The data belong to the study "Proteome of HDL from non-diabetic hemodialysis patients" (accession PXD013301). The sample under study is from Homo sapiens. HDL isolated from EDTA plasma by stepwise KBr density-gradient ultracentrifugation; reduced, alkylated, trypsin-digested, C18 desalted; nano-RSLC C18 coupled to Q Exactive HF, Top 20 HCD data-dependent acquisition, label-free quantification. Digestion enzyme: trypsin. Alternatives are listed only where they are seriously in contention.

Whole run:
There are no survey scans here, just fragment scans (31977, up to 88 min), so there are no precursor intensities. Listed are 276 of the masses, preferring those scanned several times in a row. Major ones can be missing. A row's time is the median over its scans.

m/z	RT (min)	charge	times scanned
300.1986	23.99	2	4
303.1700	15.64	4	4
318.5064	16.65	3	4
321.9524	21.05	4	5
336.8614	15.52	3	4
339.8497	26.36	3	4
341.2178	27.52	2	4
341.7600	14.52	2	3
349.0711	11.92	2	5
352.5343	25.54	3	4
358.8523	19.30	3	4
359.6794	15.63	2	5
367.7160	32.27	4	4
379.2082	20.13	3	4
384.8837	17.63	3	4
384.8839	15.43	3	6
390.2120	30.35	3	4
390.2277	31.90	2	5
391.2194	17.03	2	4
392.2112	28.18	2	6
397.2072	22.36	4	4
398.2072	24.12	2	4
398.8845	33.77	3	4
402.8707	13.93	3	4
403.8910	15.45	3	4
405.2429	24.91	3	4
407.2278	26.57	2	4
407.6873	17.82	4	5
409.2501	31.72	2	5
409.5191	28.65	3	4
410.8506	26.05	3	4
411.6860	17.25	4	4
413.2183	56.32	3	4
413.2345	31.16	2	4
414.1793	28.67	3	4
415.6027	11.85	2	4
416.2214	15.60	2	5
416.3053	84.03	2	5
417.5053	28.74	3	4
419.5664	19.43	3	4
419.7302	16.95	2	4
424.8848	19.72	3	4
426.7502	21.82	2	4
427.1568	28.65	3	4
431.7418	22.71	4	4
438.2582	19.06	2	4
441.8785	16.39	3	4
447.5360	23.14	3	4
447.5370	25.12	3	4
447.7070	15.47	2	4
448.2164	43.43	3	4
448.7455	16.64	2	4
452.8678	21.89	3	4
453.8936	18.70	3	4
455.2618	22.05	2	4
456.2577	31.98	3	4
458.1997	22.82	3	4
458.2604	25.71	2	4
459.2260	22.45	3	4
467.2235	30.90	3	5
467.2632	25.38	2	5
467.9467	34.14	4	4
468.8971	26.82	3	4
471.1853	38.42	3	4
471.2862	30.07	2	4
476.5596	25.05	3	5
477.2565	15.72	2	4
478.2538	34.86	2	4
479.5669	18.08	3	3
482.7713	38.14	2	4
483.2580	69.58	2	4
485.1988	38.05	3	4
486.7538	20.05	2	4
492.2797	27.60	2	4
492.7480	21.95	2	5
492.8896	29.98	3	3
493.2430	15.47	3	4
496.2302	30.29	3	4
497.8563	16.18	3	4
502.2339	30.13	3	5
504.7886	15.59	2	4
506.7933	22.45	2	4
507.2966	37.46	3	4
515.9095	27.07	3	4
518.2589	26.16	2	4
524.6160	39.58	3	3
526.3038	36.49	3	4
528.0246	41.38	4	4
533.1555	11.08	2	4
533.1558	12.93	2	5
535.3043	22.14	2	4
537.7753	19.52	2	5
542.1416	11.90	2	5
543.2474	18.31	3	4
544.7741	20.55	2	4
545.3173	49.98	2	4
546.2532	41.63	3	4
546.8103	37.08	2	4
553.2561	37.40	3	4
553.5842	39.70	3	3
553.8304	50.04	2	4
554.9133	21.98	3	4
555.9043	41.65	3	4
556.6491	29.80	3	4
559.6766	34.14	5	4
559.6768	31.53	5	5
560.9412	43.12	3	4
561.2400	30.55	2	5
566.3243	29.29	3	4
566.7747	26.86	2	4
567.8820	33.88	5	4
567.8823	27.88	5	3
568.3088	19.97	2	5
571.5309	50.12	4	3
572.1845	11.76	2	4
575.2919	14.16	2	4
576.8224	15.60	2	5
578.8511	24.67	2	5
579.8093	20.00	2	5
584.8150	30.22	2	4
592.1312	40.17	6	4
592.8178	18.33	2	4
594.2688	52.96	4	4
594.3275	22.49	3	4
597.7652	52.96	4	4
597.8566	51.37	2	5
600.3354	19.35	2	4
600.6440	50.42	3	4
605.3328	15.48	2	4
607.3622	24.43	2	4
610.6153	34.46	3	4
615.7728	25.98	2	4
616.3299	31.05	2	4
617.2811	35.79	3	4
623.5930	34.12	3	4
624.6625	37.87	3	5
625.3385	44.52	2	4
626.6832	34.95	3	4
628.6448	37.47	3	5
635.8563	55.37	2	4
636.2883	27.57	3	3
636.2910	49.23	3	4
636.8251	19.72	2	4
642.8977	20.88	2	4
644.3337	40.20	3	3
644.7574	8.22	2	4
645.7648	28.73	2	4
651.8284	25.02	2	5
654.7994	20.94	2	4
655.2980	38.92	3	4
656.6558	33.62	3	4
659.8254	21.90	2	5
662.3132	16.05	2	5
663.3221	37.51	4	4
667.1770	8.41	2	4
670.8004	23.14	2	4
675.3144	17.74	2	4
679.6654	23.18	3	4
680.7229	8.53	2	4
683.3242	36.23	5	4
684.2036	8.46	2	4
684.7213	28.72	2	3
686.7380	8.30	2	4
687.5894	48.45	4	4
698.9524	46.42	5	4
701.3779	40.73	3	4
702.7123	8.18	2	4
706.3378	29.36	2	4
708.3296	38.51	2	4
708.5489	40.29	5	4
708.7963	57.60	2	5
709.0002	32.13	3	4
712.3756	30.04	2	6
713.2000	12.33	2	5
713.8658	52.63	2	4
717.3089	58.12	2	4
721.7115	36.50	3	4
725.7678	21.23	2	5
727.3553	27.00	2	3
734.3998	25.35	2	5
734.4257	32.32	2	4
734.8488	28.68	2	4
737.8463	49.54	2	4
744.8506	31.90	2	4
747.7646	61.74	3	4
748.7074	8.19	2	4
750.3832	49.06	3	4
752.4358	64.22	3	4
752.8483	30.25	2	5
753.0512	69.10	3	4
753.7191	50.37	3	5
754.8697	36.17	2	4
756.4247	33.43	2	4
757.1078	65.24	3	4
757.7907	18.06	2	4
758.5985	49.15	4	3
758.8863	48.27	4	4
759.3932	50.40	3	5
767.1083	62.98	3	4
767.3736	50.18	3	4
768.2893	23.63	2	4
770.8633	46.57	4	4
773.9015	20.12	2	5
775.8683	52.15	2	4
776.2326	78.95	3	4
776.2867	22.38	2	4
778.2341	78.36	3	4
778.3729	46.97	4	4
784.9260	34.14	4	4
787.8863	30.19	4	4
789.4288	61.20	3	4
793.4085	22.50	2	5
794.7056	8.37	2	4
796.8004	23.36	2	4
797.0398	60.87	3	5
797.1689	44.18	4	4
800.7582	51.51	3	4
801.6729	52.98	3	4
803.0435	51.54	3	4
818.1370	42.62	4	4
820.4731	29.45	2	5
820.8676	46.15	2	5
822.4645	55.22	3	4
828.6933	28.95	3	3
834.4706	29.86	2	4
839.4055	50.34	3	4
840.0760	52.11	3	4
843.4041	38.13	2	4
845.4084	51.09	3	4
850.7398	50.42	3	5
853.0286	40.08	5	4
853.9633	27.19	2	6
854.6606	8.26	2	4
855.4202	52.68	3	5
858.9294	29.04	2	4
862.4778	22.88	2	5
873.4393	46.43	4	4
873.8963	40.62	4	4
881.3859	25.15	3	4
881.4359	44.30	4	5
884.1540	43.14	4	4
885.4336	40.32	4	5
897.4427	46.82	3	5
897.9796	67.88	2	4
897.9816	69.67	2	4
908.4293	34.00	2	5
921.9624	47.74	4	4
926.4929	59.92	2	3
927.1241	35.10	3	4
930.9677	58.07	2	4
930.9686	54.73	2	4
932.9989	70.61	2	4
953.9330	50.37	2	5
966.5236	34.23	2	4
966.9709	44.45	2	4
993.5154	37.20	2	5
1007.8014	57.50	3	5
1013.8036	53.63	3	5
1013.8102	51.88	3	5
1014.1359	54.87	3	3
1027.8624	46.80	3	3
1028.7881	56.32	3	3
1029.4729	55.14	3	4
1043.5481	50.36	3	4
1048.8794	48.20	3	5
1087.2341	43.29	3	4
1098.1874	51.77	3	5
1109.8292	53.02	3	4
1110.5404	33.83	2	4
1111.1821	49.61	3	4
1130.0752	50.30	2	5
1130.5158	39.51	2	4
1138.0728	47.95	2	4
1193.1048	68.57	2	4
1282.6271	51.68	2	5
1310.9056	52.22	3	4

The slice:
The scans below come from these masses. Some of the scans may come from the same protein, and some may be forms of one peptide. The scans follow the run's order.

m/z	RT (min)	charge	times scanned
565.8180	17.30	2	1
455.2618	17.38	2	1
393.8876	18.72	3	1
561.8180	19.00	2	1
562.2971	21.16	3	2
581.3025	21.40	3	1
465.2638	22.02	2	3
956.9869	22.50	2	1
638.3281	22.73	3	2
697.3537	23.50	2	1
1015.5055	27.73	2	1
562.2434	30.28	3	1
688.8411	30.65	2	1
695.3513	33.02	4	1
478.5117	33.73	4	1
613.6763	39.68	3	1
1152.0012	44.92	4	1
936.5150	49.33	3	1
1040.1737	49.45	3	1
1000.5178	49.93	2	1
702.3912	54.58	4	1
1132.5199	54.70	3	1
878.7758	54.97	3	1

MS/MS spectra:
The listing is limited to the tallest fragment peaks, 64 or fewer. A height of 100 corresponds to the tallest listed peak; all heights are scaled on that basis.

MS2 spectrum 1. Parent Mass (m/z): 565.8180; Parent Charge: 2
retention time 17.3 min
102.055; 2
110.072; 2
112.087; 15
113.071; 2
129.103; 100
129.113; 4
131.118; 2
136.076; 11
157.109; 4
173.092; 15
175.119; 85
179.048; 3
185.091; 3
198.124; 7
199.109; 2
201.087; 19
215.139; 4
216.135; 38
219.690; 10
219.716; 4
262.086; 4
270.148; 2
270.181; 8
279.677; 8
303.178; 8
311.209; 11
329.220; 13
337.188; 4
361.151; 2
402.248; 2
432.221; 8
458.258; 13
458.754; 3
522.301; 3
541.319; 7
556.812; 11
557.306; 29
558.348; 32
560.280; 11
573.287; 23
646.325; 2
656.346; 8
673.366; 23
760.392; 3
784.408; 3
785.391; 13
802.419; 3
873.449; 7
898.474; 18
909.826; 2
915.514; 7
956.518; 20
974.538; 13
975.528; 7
Peak assignments: {"175.12": "y1", "557.31": "prec-NH3^2+", "673.37": "y5", "956.52": "b8", "112.09": "imm R-NH3", "458.26": "b4", "556.81": "prec-H2O^2+", "656.35": "y5-NH3", "303.18": "y2", "337.19": "y5^2+", "129.11": "imm R", "157.11": "y1-H2O", "760.39": "y6", "102.06": "imm E"}
Candidates:
1. KELSRVDQR [60%]
2. RTAEEKIQR [10%]
3. other [30%]
Another sequence also explains some of the peaks.

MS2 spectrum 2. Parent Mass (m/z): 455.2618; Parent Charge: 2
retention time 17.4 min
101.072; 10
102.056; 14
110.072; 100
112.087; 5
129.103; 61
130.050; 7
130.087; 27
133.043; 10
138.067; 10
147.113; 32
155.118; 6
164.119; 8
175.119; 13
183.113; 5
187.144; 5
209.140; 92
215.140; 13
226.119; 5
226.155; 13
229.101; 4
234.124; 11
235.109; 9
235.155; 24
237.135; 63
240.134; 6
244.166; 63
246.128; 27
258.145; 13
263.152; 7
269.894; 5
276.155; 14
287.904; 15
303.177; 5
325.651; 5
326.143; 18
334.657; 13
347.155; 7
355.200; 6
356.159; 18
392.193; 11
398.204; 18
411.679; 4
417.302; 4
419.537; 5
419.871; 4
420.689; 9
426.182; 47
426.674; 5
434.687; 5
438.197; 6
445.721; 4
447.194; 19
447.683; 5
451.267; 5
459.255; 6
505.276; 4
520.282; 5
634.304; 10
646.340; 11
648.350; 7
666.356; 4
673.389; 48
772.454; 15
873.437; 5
Peak assignments: {"110.07": "imm H", "209.14": "a2", "237.14": "b2", "244.17": "y2", "129.10": "y1-H2O", "673.39": "y6", "147.11": "y1", "130.09": "y1-NH3", "772.45": "y7", "226.16": "y2-H2O", "215.14": "int. TL", "101.07": "imm Q", "648.35": "b6-H2O", "459.26": "y4", "355.20": "y3-NH3", "187.14": "int. TL-CO", "226.12": "int. QP", "451.27": "b4", "666.36": "b6"}
Candidates:
1. HVTLSQPK [98%]

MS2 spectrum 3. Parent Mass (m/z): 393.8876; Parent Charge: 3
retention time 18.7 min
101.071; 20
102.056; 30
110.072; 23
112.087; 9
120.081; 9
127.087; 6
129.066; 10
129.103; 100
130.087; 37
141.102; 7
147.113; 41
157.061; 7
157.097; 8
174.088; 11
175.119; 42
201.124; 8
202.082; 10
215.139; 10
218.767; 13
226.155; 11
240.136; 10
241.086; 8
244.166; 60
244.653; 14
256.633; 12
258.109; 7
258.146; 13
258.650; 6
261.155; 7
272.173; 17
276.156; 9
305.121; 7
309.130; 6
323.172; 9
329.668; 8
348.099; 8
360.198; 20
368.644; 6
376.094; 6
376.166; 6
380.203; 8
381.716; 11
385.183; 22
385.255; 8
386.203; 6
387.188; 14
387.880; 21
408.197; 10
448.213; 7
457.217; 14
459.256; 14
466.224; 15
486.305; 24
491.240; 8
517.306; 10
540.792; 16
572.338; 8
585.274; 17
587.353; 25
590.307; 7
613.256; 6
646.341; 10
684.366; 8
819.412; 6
Peak assignments: {"129.10": "a1", "244.17": "y2", "147.11": "y1", "130.09": "y1-NH3", "110.07": "imm H", "387.88": "prec-H2O^3+", "101.07": "imm Q", "459.26": "y4", "226.16": "y2-H2O", "408.20": "b3", "572.34": "y5", "380.20": "a3", "157.10": "b1", "590.31": "b5-H2O"}
Candidates:
1. (cam)-VNHVTLSQPK [40%]
2. VNH(cam)VTLSQPK [35%]
3. other [25%]
The peaks do not settle the modification site.

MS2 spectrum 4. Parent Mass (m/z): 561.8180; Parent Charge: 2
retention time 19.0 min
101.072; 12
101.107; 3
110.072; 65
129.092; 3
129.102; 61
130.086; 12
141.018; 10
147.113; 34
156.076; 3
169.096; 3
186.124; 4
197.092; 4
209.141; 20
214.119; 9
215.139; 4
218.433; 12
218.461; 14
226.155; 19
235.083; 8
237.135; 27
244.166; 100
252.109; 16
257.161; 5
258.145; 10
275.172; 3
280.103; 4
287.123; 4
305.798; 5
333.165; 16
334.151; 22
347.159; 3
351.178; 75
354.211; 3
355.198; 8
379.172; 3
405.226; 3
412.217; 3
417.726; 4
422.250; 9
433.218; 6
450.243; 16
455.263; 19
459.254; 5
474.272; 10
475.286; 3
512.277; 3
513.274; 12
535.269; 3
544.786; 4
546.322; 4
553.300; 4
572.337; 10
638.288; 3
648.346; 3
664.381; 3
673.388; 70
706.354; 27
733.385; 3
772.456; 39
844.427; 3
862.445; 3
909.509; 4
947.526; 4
Relative to scan 2, this peptide measures about 213.11 Da heavier. Recurring here: scan 2's y1, y2, y4, y6 and y7. Shifted by that mass: that scan's b2 to 450.24 (b4 here), b4 to 664.38 (b6 here).
Peak assignments: {"244.17": "y2", "351.18": "b3", "673.39": "y6", "110.07": "imm H", "129.10": "y1-H2O", "772.46": "y7", "147.11": "y1", "237.14": "int. HV", "334.15": "b3-NH3", "209.14": "int. HV-CO", "226.16": "y2-H2O", "455.26": "y8^2+", "333.17": "b3-H2O", "252.11": "int. NH", "450.24": "b4", "130.09": "y1-NH3", "101.07": "imm Q", "572.34": "y5", "214.12": "b2", "422.25": "a4", "355.20": "y3-NH3", "433.22": "b4-NH3", "459.25": "y4", "909.51": "y8", "215.14": "int. TL", "553.30": "prec-NH3^2+", "186.12": "a2", "197.09": "b2-NH3", "733.39": "b7-H2O", "664.38": "b6", "101.11": "imm K", "512.28": "y9^2+", "862.45": "b8-NH3", "354.21": "y3-H2O"}
Candidates:
1. VNHVTLSQPK [99%]

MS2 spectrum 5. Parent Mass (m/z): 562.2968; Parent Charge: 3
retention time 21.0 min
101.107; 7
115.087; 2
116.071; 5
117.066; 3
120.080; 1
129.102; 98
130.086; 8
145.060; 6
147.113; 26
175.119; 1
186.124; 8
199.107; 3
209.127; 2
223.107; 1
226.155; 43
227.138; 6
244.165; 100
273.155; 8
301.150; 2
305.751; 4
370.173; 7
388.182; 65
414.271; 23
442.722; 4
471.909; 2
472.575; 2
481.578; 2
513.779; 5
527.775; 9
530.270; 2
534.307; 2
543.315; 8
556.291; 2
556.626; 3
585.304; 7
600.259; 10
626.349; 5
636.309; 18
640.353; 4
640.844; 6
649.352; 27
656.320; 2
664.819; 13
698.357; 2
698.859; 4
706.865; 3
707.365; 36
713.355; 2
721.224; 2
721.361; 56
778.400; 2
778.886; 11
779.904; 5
Peak assignments: {"244.17": "y2", "129.10": "y1-H2O", "388.18": "b4", "721.36": "b13^2+", "226.16": "y2-H2O", "649.35": "y11^2+", "147.11": "y1", "414.27": "y4", "636.31": "b11^2+", "664.82": "b12^2+", "600.26": "b6", "543.32": "y9^2+", "130.09": "y1-NH3", "186.12": "int. GK", "273.16": "b3", "101.11": "imm K", "370.17": "b4-H2O", "640.84": "y11-NH3^2+", "227.14": "y2-NH3", "145.06": "b2", "626.35": "y6", "640.35": "y11-H2O^2+", "117.07": "a2", "556.63": "prec-NH3^3+", "706.87": "y12^2+", "698.36": "y12-NH3^2+", "301.15": "int. GKD", "530.27": "b9^2+", "534.31": "y9-H2O^2+", "556.29": "prec-H2O^3+", "120.08": "imm F"}
Candidates:
1. SGKDPDRFRPDGLPK [99%]

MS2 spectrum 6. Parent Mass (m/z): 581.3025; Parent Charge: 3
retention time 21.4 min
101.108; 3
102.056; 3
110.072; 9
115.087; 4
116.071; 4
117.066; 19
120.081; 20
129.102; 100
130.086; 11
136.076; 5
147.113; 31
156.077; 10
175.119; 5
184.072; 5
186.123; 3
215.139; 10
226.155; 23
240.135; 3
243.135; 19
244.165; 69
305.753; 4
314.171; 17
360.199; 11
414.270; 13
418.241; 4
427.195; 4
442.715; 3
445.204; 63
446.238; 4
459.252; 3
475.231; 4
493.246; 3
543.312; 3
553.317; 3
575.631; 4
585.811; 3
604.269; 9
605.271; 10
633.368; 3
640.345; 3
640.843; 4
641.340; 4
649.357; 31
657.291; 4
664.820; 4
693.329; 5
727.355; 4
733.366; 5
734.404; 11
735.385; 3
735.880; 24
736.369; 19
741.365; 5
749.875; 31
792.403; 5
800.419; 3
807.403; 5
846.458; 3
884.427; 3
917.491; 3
Against scan 5, the neutral mass is about 57.02 Da heavier. Recurring here: that scan's y1, y2, y4, y9^2+ and y11^2+. Shifted by that mass, divided by the ion's charge: that scan's b4 to 445.20, b6 to 657.29, b11^2+ to 664.82, b12^2+ to 693.33, b13^2+ to 749.88.
Peak assignments: {"129.10": "y1-H2O", "244.17": "y2", "445.20": "b4", "147.11": "y1", "649.36": "y11^2+", "749.88": "b13^2+", "226.16": "y2-H2O", "120.08": "imm F", "117.07": "a1", "414.27": "y4", "130.09": "y1-NH3", "184.07": "b2-H2O", "693.33": "b12^2+", "741.37": "b13-NH3^2+", "664.82": "b11^2+", "657.29": "b6", "641.34": "y11-NH3^2+ isotope", "575.63": "prec-NH3^3+", "640.84": "y11-NH3^2+", "427.20": "b4-H2O", "101.11": "imm K", "640.35": "y11-H2O^2+", "543.31": "y9^2+", "186.12": "int. GK"}
Candidates:
1. (cam)-SGKDPDRFRPDGLPK [55%]
2. SGKD(cam)PDRFRPDGLPK [15%]
3. SGK(cam)DPDRFRPDGLPK [5%]
4. other [25%]
The peaks do not settle the modification site.

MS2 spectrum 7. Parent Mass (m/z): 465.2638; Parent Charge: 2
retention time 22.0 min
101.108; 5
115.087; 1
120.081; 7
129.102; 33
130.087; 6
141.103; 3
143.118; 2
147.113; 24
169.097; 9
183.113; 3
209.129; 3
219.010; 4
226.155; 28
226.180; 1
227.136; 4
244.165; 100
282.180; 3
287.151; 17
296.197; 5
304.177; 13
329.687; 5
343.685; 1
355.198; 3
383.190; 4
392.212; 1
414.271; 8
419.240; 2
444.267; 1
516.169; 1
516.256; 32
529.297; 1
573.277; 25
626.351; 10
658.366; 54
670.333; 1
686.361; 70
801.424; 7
Compared with scan 5, this peptide measures about 755.36 Da lighter. Recurring here: that scan's y1, y2, y4 and y6. Shifted by that mass, divided by the ion's charge: scan 5's b13^2+ to 343.69 (b6^2+ here).
Peak assignments: {"244.17": "y2", "686.36": "b6", "658.37": "a6", "129.10": "y1-H2O", "516.26": "b4", "226.16": "y2-H2O", "573.28": "b5", "147.11": "y1", "287.15": "b2-NH3", "304.18": "b2", "626.35": "y6", "414.27": "y4", "120.08": "imm F", "130.09": "y1-NH3", "101.11": "imm K", "227.14": "y2-NH3", "383.19": "int. PDGL", "392.21": "b7^2+", "529.30": "y5", "343.69": "b6^2+"}
Candidates:
1. FRPDGLPK [99%]

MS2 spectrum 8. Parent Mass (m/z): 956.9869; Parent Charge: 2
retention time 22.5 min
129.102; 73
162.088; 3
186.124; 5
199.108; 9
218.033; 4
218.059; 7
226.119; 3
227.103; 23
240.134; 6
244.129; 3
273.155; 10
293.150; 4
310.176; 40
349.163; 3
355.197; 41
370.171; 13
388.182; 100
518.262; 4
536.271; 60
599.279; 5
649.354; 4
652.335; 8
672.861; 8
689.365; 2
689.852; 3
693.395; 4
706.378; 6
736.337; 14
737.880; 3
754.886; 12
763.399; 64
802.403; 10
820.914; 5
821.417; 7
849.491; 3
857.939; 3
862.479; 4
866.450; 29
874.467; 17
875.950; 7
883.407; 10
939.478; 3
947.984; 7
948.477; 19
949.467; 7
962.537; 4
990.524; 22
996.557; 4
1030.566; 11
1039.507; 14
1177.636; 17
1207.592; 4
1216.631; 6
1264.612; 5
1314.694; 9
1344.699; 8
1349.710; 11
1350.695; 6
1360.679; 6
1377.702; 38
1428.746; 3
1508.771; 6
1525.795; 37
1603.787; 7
Peak assignments: {"388.18": "b4", "763.40": "y13^2+", "536.27": "y4", "355.20": "int. PEK", "310.18": "y2", "1377.70": "b13", "1525.80": "y13", "866.45": "b16^2+", "227.10": "int. PE", "948.48": "prec-NH3^2+", "874.47": "y8", "1177.64": "y10", "736.34": "b7", "1039.51": "b9", "370.17": "b4-H2O", "754.89": "y13-NH3^2+", "1349.71": "a13", "1030.57": "y9", "883.41": "b8", "802.40": "b15^2+", "273.16": "b3", "1314.69": "y11", "199.11": "int. PE-CO", "652.34": "int. PNHFR", "821.42": "y14^2+ isotope", "947.98": "prec-H2O^2+", "1603.79": "b15", "875.95": "y15-H2O^2+", "1508.77": "y13-NH3", "706.38": "y6", "1360.68": "b13-NH3", "820.91": "y14^2+", "599.28": "b6", "186.12": "int. GK", "1264.61": "b12", "293.15": "y2-NH3", "1207.59": "b11", "649.35": "y5", "518.26": "y4-H2O", "349.16": "int. PNH", "737.88": "b14^2+", "857.94": "b16-NH3^2+", "226.12": "int. PAG", "244.13": "int. KD", "1428.75": "y12"}
Candidates:
1. SGKDPNHFRPAGLPEKY [99%]

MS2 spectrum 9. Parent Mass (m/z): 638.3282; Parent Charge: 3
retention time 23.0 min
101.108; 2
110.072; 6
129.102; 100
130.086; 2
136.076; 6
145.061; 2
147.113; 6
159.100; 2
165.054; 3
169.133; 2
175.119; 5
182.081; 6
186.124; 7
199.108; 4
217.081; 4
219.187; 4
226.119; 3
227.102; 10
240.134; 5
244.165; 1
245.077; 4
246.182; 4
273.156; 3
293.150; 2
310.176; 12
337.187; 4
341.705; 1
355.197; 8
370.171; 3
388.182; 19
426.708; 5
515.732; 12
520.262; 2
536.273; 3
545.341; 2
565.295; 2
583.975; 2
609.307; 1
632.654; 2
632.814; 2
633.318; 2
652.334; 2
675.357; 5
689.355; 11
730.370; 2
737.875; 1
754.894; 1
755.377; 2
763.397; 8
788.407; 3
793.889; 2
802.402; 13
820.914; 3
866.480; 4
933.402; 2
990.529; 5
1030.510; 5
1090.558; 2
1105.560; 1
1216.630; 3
Same neutral mass as scan 8, in a different charge state and at about the same time. Shared peaks include that scan's b3, b4, b14^2+, b15^2+, y2, y4, y13^2+ and y14^2+.
Peak assignments: {"388.18": "b4", "802.40": "b15^2+", "310.18": "y2", "689.36": "b13^2+", "355.20": "int. PEK", "763.40": "y13^2+", "136.08": "imm Y", "182.08": "y1", "110.07": "imm H", "337.19": "int. PEK-H2O", "273.16": "b3", "370.17": "b4-H2O", "536.27": "y4", "226.12": "int. PAG", "820.91": "y14^2+", "633.32": "b12^2+ isotope", "793.89": "b15-NH3^2+", "520.26": "b9^2+", "565.30": "int. PAGLPE", "293.15": "y2-NH3", "101.11": "imm K", "632.81": "b12^2+", "652.33": "int. PNHFR", "632.65": "prec-NH3^3+", "145.06": "b2", "754.89": "y13-NH3^2+", "737.88": "b14^2+"}
Candidates:
1. SGKDPNHFRPAGLPEKY [99%]

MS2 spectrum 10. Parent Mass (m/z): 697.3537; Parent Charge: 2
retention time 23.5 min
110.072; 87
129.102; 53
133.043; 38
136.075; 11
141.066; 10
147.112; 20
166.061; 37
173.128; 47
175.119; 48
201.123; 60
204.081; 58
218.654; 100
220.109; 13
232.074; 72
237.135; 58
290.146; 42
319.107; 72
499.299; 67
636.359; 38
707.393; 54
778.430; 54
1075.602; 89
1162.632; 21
Peak assignments: {"1075.60": "y11", "110.07": "imm H", "232.07": "b2", "319.11": "b3", "499.30": "y5", "201.12": "int. SL", "204.08": "a2", "778.43": "y8", "707.39": "y7", "175.12": "y1", "173.13": "int. SL-CO", "133.04": "a1", "636.36": "y6", "1162.63": "y12"}
Candidates:
1. C(cam)ASPSLAAHGPLGR [99%]

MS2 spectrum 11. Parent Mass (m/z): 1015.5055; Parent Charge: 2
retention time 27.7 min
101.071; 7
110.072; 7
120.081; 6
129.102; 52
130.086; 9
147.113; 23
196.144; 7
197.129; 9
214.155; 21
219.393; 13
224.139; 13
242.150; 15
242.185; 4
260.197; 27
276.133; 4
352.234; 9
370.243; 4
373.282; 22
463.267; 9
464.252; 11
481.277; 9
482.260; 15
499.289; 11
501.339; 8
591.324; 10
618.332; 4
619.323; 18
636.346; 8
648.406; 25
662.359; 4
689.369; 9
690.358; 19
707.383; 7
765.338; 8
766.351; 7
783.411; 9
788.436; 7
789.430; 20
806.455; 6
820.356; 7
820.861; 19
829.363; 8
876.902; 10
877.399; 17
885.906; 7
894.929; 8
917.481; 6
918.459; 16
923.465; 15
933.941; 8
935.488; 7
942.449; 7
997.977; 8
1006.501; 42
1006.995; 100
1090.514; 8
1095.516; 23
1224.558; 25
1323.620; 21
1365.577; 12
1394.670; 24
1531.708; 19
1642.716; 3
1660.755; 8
Peak assignments: {"1007.00": "prec-NH3^2+", "129.10": "y1-H2O", "1006.50": "prec-H2O^2+", "260.20": "y2", "1224.56": "y10", "648.41": "y5", "1394.67": "y12", "147.11": "y1", "1095.52": "y9", "373.28": "y3", "1323.62": "y11", "214.16": "a2", "789.43": "b7-NH3", "690.36": "b6-NH3", "1531.71": "y13", "820.86": "b14-NH3^2+", "619.32": "b5-NH3", "877.40": "b15-NH3^2+", "918.46": "b8-NH3", "242.15": "b2", "482.26": "b4-NH3", "923.47": "y7", "224.14": "b2-H2O", "1365.58": "b12-NH3", "499.29": "b4", "876.90": "b15-H2O^2+", "352.23": "b3-H2O", "689.37": "b6-H2O", "481.28": "b4-H2O", "130.09": "y1-NH3", "829.36": "b14^2+", "933.94": "b16-NH3^2+", "501.34": "y4", "894.93": "y15^2+", "765.34": "b13^2+", "1090.51": "b10-NH3", "636.35": "b5", "1660.76": "y14", "110.07": "imm H", "766.35": "y13^2+", "820.36": "b14-H2O^2+", "885.91": "b15^2+", "707.38": "b6", "942.45": "b16^2+", "935.49": "b8", "101.07": "a1", "788.44": "b7-H2O", "917.48": "b8-H2O", "806.46": "b7", "120.08": "imm F", "618.33": "b5-H2O", "276.13": "int. FQ", "242.19": "y2-H2O", "370.24": "b3"}
Candidates:
1. QLKEHAVEGDC(cam)DFQLLK [99%]

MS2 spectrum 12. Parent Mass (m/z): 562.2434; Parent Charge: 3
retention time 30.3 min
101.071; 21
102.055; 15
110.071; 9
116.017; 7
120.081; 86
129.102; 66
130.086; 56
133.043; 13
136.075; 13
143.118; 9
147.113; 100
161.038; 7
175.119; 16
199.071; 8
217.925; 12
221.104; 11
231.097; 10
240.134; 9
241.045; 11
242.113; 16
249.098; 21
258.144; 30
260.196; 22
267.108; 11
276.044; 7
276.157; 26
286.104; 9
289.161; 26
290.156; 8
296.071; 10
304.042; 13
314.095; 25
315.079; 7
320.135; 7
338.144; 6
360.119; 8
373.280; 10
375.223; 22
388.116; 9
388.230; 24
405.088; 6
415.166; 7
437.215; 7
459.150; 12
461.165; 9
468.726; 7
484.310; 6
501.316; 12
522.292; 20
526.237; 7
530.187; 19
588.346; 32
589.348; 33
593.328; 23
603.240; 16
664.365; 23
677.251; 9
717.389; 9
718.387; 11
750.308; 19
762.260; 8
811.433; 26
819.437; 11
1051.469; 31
Relative to scan 11, this peptide measures about 345.29 Da lighter. The peaks in common include that scan's y1, y2 and y3.
Peak assignments: {"147.11": "y1", "120.08": "imm F", "129.10": "y1-H2O", "130.09": "y1-NH3", "260.20": "y2", "249.10": "b2-H2O", "101.07": "imm Q", "102.06": "a1", "133.04": "imm C(cam)", "267.11": "b2", "373.28": "y3", "110.07": "imm H", "762.26": "b7", "320.14": "b3-H2O", "437.22": "b4", "338.14": "b3", "484.31": "y4-NH3"}
Candidates:
1. EHAVEGDC(cam)DFQLLK + an aluminium ion in place of three protons (+23.958 Da) (site open) [90%]

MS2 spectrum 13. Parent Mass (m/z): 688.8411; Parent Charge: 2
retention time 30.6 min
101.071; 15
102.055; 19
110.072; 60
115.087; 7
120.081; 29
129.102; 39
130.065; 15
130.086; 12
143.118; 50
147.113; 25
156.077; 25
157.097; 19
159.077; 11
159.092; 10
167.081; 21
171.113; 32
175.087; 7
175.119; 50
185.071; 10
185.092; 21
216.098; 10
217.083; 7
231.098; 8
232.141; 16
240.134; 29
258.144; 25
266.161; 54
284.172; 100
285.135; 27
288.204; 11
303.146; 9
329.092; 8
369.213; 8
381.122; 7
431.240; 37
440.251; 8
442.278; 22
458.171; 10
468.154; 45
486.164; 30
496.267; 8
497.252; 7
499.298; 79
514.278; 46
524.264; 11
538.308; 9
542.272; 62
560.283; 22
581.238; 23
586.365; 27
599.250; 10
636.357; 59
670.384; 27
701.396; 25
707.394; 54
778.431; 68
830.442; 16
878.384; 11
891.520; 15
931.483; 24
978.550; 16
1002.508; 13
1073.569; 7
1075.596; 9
Relative to scan 10, the neutral mass is about 17.03 Da lighter. Shared peaks include that scan's y1, y5, y6, y7, y8 and y11.
Peak assignments: {"499.30": "y5", "778.43": "y8", "110.07": "imm H", "636.36": "y6", "707.39": "y7", "175.12": "y1", "468.15": "b5-H2O", "486.16": "b5", "581.24": "b6-H2O", "442.28": "y4", "232.14": "y2", "978.55": "y10", "891.52": "y9", "878.38": "b9", "458.17": "a5", "599.25": "b6", "538.31": "y11^2+", "1075.60": "y11", "369.21": "int. PSLA", "440.25": "int. PSLAA", "381.12": "b4-H2O"}
Candidates:
1. C(pyrocam)ASPSLAAHGPLGR [70%]
2. other [30%]

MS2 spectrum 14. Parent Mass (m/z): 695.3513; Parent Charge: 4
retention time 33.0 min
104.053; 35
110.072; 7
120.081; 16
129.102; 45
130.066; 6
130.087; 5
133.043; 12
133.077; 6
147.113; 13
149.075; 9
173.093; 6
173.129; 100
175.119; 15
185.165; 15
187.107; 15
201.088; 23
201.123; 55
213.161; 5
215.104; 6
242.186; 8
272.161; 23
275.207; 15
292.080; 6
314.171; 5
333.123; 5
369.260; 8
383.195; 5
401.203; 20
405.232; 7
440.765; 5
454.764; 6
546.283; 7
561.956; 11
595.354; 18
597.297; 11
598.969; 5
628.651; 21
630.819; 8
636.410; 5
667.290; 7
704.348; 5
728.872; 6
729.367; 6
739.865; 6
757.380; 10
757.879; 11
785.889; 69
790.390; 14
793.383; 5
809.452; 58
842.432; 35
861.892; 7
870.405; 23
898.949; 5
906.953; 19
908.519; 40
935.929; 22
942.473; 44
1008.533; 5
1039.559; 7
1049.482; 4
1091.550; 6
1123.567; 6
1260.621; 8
Peak assignments: {"809.45": "b7", "129.10": "y1-H2O", "908.52": "b8", "104.05": "imm M", "870.41": "y14^2+", "935.93": "y15^2+", "595.35": "b5", "120.08": "imm F", "185.17": "a2", "275.21": "y2", "790.39": "y13^2+", "147.11": "y1", "133.04": "imm C(cam)", "369.26": "b3", "630.82": "y10^2+", "1260.62": "y10", "405.23": "b7^2+", "1039.56": "b9", "110.07": "imm H", "861.89": "y14-NH3^2+", "1123.57": "y9", "454.76": "b8^2+", "739.87": "y12^2+", "314.17": "int. VDV", "704.35": "y11^2+", "130.09": "y1-NH3", "1008.53": "y8", "333.12": "int. C(cam)TA", "636.41": "y5", "213.16": "b2"}
Candidates:
1. LVRPEVDVMC(cam)TAFHDNEETFLKK [90%]

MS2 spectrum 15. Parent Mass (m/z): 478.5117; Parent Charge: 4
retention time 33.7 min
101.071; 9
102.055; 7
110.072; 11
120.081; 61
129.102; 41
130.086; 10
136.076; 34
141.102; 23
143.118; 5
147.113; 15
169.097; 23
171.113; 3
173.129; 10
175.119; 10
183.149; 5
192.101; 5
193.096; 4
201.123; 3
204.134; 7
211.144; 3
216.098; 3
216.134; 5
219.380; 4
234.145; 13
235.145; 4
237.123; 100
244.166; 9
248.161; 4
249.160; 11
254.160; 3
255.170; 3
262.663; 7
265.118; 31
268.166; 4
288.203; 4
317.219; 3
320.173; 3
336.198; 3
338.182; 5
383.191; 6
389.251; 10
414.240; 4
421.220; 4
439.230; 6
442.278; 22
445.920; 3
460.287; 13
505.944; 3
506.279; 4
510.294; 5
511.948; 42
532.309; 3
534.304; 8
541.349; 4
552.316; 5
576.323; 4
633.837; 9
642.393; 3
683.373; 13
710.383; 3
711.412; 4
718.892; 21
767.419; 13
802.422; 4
Peak assignments: {"237.12": "a2", "511.95": "y13^3+", "129.10": "y1-H2O", "136.08": "imm Y", "265.12": "b2", "169.10": "int. PA", "141.10": "int. PA-CO", "718.89": "y12^2+", "147.11": "y1", "683.37": "y11^2+", "767.42": "y13^2+", "234.15": "y2", "130.09": "y1-NH3", "633.84": "y10^2+", "102.06": "imm E", "383.19": "int. PAVD", "510.29": "y4", "183.15": "int. LP-CO", "216.13": "y2-H2O", "143.12": "int. AV-CO", "268.17": "int. PAV", "576.32": "y9^2+", "710.38": "y12-NH3^2+", "171.11": "int. AV", "211.14": "int. LP"}
Candidates:
1. TYLPAVDEKLRDLYSK [99%]

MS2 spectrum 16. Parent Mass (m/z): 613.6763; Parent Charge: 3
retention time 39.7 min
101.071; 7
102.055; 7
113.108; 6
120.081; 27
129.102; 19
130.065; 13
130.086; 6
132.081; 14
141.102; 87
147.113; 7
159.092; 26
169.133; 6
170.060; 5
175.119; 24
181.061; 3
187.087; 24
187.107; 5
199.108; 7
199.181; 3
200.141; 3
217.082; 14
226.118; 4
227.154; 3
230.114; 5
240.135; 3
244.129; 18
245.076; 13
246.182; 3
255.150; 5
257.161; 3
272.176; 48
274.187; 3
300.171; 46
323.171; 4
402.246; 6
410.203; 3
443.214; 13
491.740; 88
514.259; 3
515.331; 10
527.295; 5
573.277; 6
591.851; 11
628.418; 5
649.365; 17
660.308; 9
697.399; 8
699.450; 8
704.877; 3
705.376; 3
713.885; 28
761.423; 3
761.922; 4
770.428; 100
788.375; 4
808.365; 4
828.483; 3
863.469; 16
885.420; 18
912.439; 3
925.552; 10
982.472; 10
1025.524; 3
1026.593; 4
Peak assignments: {"770.43": "y13^2+", "272.18": "a2", "300.17": "b2", "713.89": "y12^2+", "159.09": "imm W", "175.12": "y1", "649.37": "y11^2+", "863.47": "y14^2+", "217.08": "int. ED-CO", "245.08": "int. ED", "591.85": "y10^2+", "515.33": "y4", "925.55": "y8", "699.45": "y6", "102.06": "imm E", "199.11": "int. TP", "101.07": "imm Q", "402.25": "y3", "628.42": "y5", "1026.59": "y9", "761.92": "y13-H2O^2+ isotope", "761.42": "y13-H2O^2+", "274.19": "y2", "705.38": "y12-NH3^2+", "257.16": "y2-NH3", "514.26": "int. LEDR", "704.88": "y12-H2O^2+"}
Candidates:
1. LWLEDRTPEALLQVR [99%]

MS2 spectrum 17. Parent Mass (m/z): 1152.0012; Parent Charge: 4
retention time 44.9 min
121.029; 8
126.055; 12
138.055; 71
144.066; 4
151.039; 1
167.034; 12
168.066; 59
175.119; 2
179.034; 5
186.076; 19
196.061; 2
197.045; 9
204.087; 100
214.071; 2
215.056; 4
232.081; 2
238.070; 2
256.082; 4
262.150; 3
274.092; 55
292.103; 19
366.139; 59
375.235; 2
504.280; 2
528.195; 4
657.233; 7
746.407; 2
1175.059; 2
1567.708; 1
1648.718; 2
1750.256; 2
Peak assignments: none made
Candidates: no confident match

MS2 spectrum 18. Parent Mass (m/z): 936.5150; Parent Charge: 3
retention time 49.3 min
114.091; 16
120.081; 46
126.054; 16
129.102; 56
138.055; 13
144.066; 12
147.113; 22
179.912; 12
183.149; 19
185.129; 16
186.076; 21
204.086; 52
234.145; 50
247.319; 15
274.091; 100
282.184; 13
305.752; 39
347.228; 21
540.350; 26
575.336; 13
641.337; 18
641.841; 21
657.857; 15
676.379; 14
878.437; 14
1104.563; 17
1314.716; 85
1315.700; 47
Peak assignments: {"1314.72": "y12", "129.10": "y1-H2O", "234.15": "y2", "540.35": "b5", "147.11": "y1", "641.84": "b12^2+ isotope", "347.23": "y3", "641.34": "b12^2+", "1104.56": "y10", "185.13": "b2", "657.86": "y12^2+", "676.38": "y6", "575.34": "y5"}
Candidates:
1. LAQKVPTADLEDVLPLAEDITN(deam)ILSK [85%]
2. other [15%]

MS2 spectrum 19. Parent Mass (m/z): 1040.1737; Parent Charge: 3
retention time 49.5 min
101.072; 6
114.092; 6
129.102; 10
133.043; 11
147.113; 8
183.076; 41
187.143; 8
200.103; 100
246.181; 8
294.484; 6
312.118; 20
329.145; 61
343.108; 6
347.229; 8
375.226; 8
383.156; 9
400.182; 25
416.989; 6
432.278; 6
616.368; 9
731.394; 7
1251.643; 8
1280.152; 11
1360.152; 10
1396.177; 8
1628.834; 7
Peak assignments: {"200.10": "b2", "329.15": "b3", "183.08": "b2-NH3", "400.18": "b4", "312.12": "b3-NH3", "133.04": "imm C(cam)", "1280.15": "y23^2+", "1360.15": "y24^2+", "129.10": "y1-H2O", "383.16": "b4-NH3", "616.37": "y5", "147.11": "y1", "375.23": "y3", "246.18": "y2", "1251.64": "y22^2+", "731.39": "y6", "101.07": "imm Q"}
Candidates:
1. AQEAC(cam)GPLEM(ox)DSALSVVQN(deam)LEKDLQEVK [55%]
2. AQEAC(cam)GPLEM(ox)DSALSVVQNLEKDLQEVK isolated at M+1 [15%]
3. AQEAC(cam)GPLEM(ox)DSALSVVQ(deam)NLEKDLQEVK [15%]
4. other [15%]

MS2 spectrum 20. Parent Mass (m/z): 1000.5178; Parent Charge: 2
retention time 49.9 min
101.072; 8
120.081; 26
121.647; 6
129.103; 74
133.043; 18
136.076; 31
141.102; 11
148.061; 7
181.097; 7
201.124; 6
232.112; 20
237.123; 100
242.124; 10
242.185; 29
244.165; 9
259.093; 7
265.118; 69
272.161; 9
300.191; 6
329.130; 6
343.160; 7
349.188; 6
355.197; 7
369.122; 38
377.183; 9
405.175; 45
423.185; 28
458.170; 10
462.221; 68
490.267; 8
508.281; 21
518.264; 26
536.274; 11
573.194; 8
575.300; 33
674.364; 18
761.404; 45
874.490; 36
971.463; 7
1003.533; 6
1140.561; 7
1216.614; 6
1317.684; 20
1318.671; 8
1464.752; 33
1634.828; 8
Peak assignments: {"237.12": "a2", "265.12": "b2", "462.22": "y4", "761.40": "y7", "405.18": "b4-H2O", "874.49": "y8", "575.30": "y5", "1464.75": "y13", "136.08": "imm Y", "242.19": "int. LK", "423.19": "b4", "518.26": "b5-H2O", "120.08": "imm F", "508.28": "a5", "1317.68": "y12", "674.36": "y6", "536.27": "b5", "272.16": "int. TGI", "101.07": "imm Q", "343.16": "int. DQV", "259.09": "y2-H2O", "148.06": "y1", "300.19": "int. VLS", "201.12": "int. LS"}
Candidates:
1. TYTGIFTDQVLSVLKGEE [99%]

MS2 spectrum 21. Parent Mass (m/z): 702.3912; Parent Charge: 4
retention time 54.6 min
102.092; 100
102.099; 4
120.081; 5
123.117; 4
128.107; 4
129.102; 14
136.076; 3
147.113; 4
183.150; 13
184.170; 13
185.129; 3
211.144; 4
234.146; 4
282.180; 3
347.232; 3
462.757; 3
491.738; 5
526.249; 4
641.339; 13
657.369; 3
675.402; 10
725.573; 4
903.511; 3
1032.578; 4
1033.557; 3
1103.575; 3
Compared with scan 18, this peptide measures about 0.99 Da lighter. Recurring here: scan 18's b2, b12^2+, y1, y2 and y3. Shifted by that mass, divided by the ion's charge: scan 18's y6 to 675.40, y10 to 1103.58, y12^2+ to 657.37.
Peak assignments: {"129.10": "y1-H2O", "641.34": "b12^2+", "675.40": "y6", "147.11": "y1", "526.25": "int. PLAED", "234.15": "y2", "185.13": "b2", "657.37": "y12^2+", "1103.58": "y10", "282.18": "int. PLA", "347.23": "y3", "903.51": "y8", "462.76": "b9^2+"}
Candidates:
1. LAQKVPTADLEDVLPLAEDITNILSK [90%]

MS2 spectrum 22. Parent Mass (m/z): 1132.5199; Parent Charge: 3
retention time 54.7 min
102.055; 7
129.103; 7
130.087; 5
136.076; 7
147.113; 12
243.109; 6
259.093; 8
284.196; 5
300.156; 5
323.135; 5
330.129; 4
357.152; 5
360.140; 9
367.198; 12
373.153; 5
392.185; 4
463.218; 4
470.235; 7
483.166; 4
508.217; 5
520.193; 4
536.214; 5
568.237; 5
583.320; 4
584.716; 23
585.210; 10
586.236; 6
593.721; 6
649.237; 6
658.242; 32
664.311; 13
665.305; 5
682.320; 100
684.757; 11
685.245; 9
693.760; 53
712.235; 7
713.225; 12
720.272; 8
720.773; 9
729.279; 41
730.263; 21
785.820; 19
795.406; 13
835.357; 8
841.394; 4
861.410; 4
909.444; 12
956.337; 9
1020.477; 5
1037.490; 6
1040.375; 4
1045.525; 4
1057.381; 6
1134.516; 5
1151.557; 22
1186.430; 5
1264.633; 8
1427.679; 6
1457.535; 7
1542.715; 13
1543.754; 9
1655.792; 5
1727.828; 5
Peak assignments: {"682.32": "y5", "1151.56": "y9", "795.41": "y6", "1542.72": "y12", "909.44": "y7", "147.11": "y1", "367.20": "y3", "713.23": "b6-NH3", "360.14": "int. ETE", "956.34": "b8", "1264.63": "y10", "259.09": "int. EE", "136.08": "imm Y", "470.24": "int. INQN", "712.24": "b6-H2O", "102.06": "imm E", "1457.54": "b13", "129.10": "y1-H2O", "1057.38": "b9", "243.11": "int. NQ", "1427.68": "y11", "586.24": "int. PETEE", "1037.49": "y8", "1655.79": "y13", "665.31": "y5-NH3", "284.20": "int. ALV", "323.14": "b3-NH3", "300.16": "int. AID", "568.24": "y4-NH3", "130.09": "y1-NH3", "1186.43": "b10", "357.15": "int. NQN", "536.21": "int. PW(diox)GY", "1134.52": "y9-NH3", "373.15": "int. PW(diox)G", "1020.48": "y8-NH3", "330.13": "int. EEA", "483.17": "b4-NH3", "463.22": "int. AIDY", "1040.38": "b9-NH3"}
Candidates:
1. QPNC(cam)DDPETEEAALVAIDYINQNLPW(diox)GYK [90%]

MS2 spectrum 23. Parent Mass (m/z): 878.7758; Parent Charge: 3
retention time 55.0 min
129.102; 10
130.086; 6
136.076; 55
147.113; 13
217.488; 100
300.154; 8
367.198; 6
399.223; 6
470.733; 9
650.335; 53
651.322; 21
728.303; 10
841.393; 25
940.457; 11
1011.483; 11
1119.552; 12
Peak assignments: {"136.08": "imm Y", "650.34": "y5", "841.39": "b8", "147.11": "y1", "1119.55": "y9", "1011.48": "b10", "940.46": "b9", "728.30": "b7", "129.10": "y1-H2O", "300.15": "a3", "367.20": "y3", "130.09": "y1-NH3", "399.22": "int. VAID"}
Candidates:
1. PETEEAALVAIDYINQNLPWGYK [90%]

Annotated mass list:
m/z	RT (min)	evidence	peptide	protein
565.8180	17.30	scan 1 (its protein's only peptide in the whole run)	KELSRVDQR (uncertain)	TSR1, if the peptide is right (rests on one peptide)
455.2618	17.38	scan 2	HVTLSQPK	B2M
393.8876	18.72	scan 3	(cam)-VNHVTLSQPK (only a guess)	B2M, if the peptide is right
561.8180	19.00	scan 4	VNHVTLSQPK	B2M
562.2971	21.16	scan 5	SGKDPDRFRPDGLPK	SAA4
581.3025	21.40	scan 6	(cam)-SGKDPDRFRPDGLPK (uncertain)	SAA4, if the peptide is right
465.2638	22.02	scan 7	FRPDGLPK	SAA4
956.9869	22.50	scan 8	SGKDPNHFRPAGLPEKY	SAA1
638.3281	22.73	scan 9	SGKDPNHFRPAGLPEKY	SAA1
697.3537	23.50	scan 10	C(cam)ASPSLAAHGPLGR	GP9
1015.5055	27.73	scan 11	QLKEHAVEGDC(cam)DFQLLK	AHSG
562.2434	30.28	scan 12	EHAVEGDC(cam)DFQLLK and an aluminium ion in place of three protons (+23.958 Da), position not fixed by the fragments	AHSG
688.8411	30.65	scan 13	C(pyrocam)ASPSLAAHGPLGR (uncertain)	GP9, if the peptide is right
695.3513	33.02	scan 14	LVRPEVDVMC(cam)TAFHDNEETFLKK	ALB
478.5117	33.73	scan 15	TYLPAVDEKLRDLYSK	APOC2
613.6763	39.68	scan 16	LWLEDRTPEALLQVR	GP9
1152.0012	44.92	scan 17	unlabelled	-
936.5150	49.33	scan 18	LAQKVPTADLEDVLPLAEDITN(deam)ILSK	GC
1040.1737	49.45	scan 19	AQEAC(cam)GPLEM(ox)DSALSVVQN(deam)LEKDLQEVK (modification uncertain)	TLN1
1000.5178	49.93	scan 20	TYTGIFTDQVLSVLKGEE	APOC2
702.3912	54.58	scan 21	LAQKVPTADLEDVLPLAEDITNILSK	GC
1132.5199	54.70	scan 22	QPNC(cam)DDPETEEAALVAIDYINQNLPW(diox)GYK	AHSG
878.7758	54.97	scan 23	PETEEAALVAIDYINQNLPWGYK	AHSG

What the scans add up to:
- Scans 2 and 4: 2 peptides of Beta-2-microglobulin (B2M, P61769). These scans cover residues 102-111 of its 119 residues. Scan 3 may belong here too.
- Scans 5 and 7: 2 peptides of Serum amyloid A-4 protein (SAA4, P35542). These scans cover residues 114-128 of its 130 residues. Scan 6 may belong here too.
- Scans 10 and 16: 2 peptides of Platelet glycoprotein IX (GP9, P14770). These scans cover residues 98-126 of its 177 residues. Scan 13 may belong here too.
- Scans 11, 12, 22 and 23: 4 peptides of Alpha-2-HS-glycoprotein (AHSG, P02765). These scans cover residues 29-57 and 104-120 of its 367 residues.
- Scans 15 and 20: 2 peptides of Apolipoprotein C-II (APOC2, P02655). These scans cover residues 62-77 and 84-101 of its 101 residues.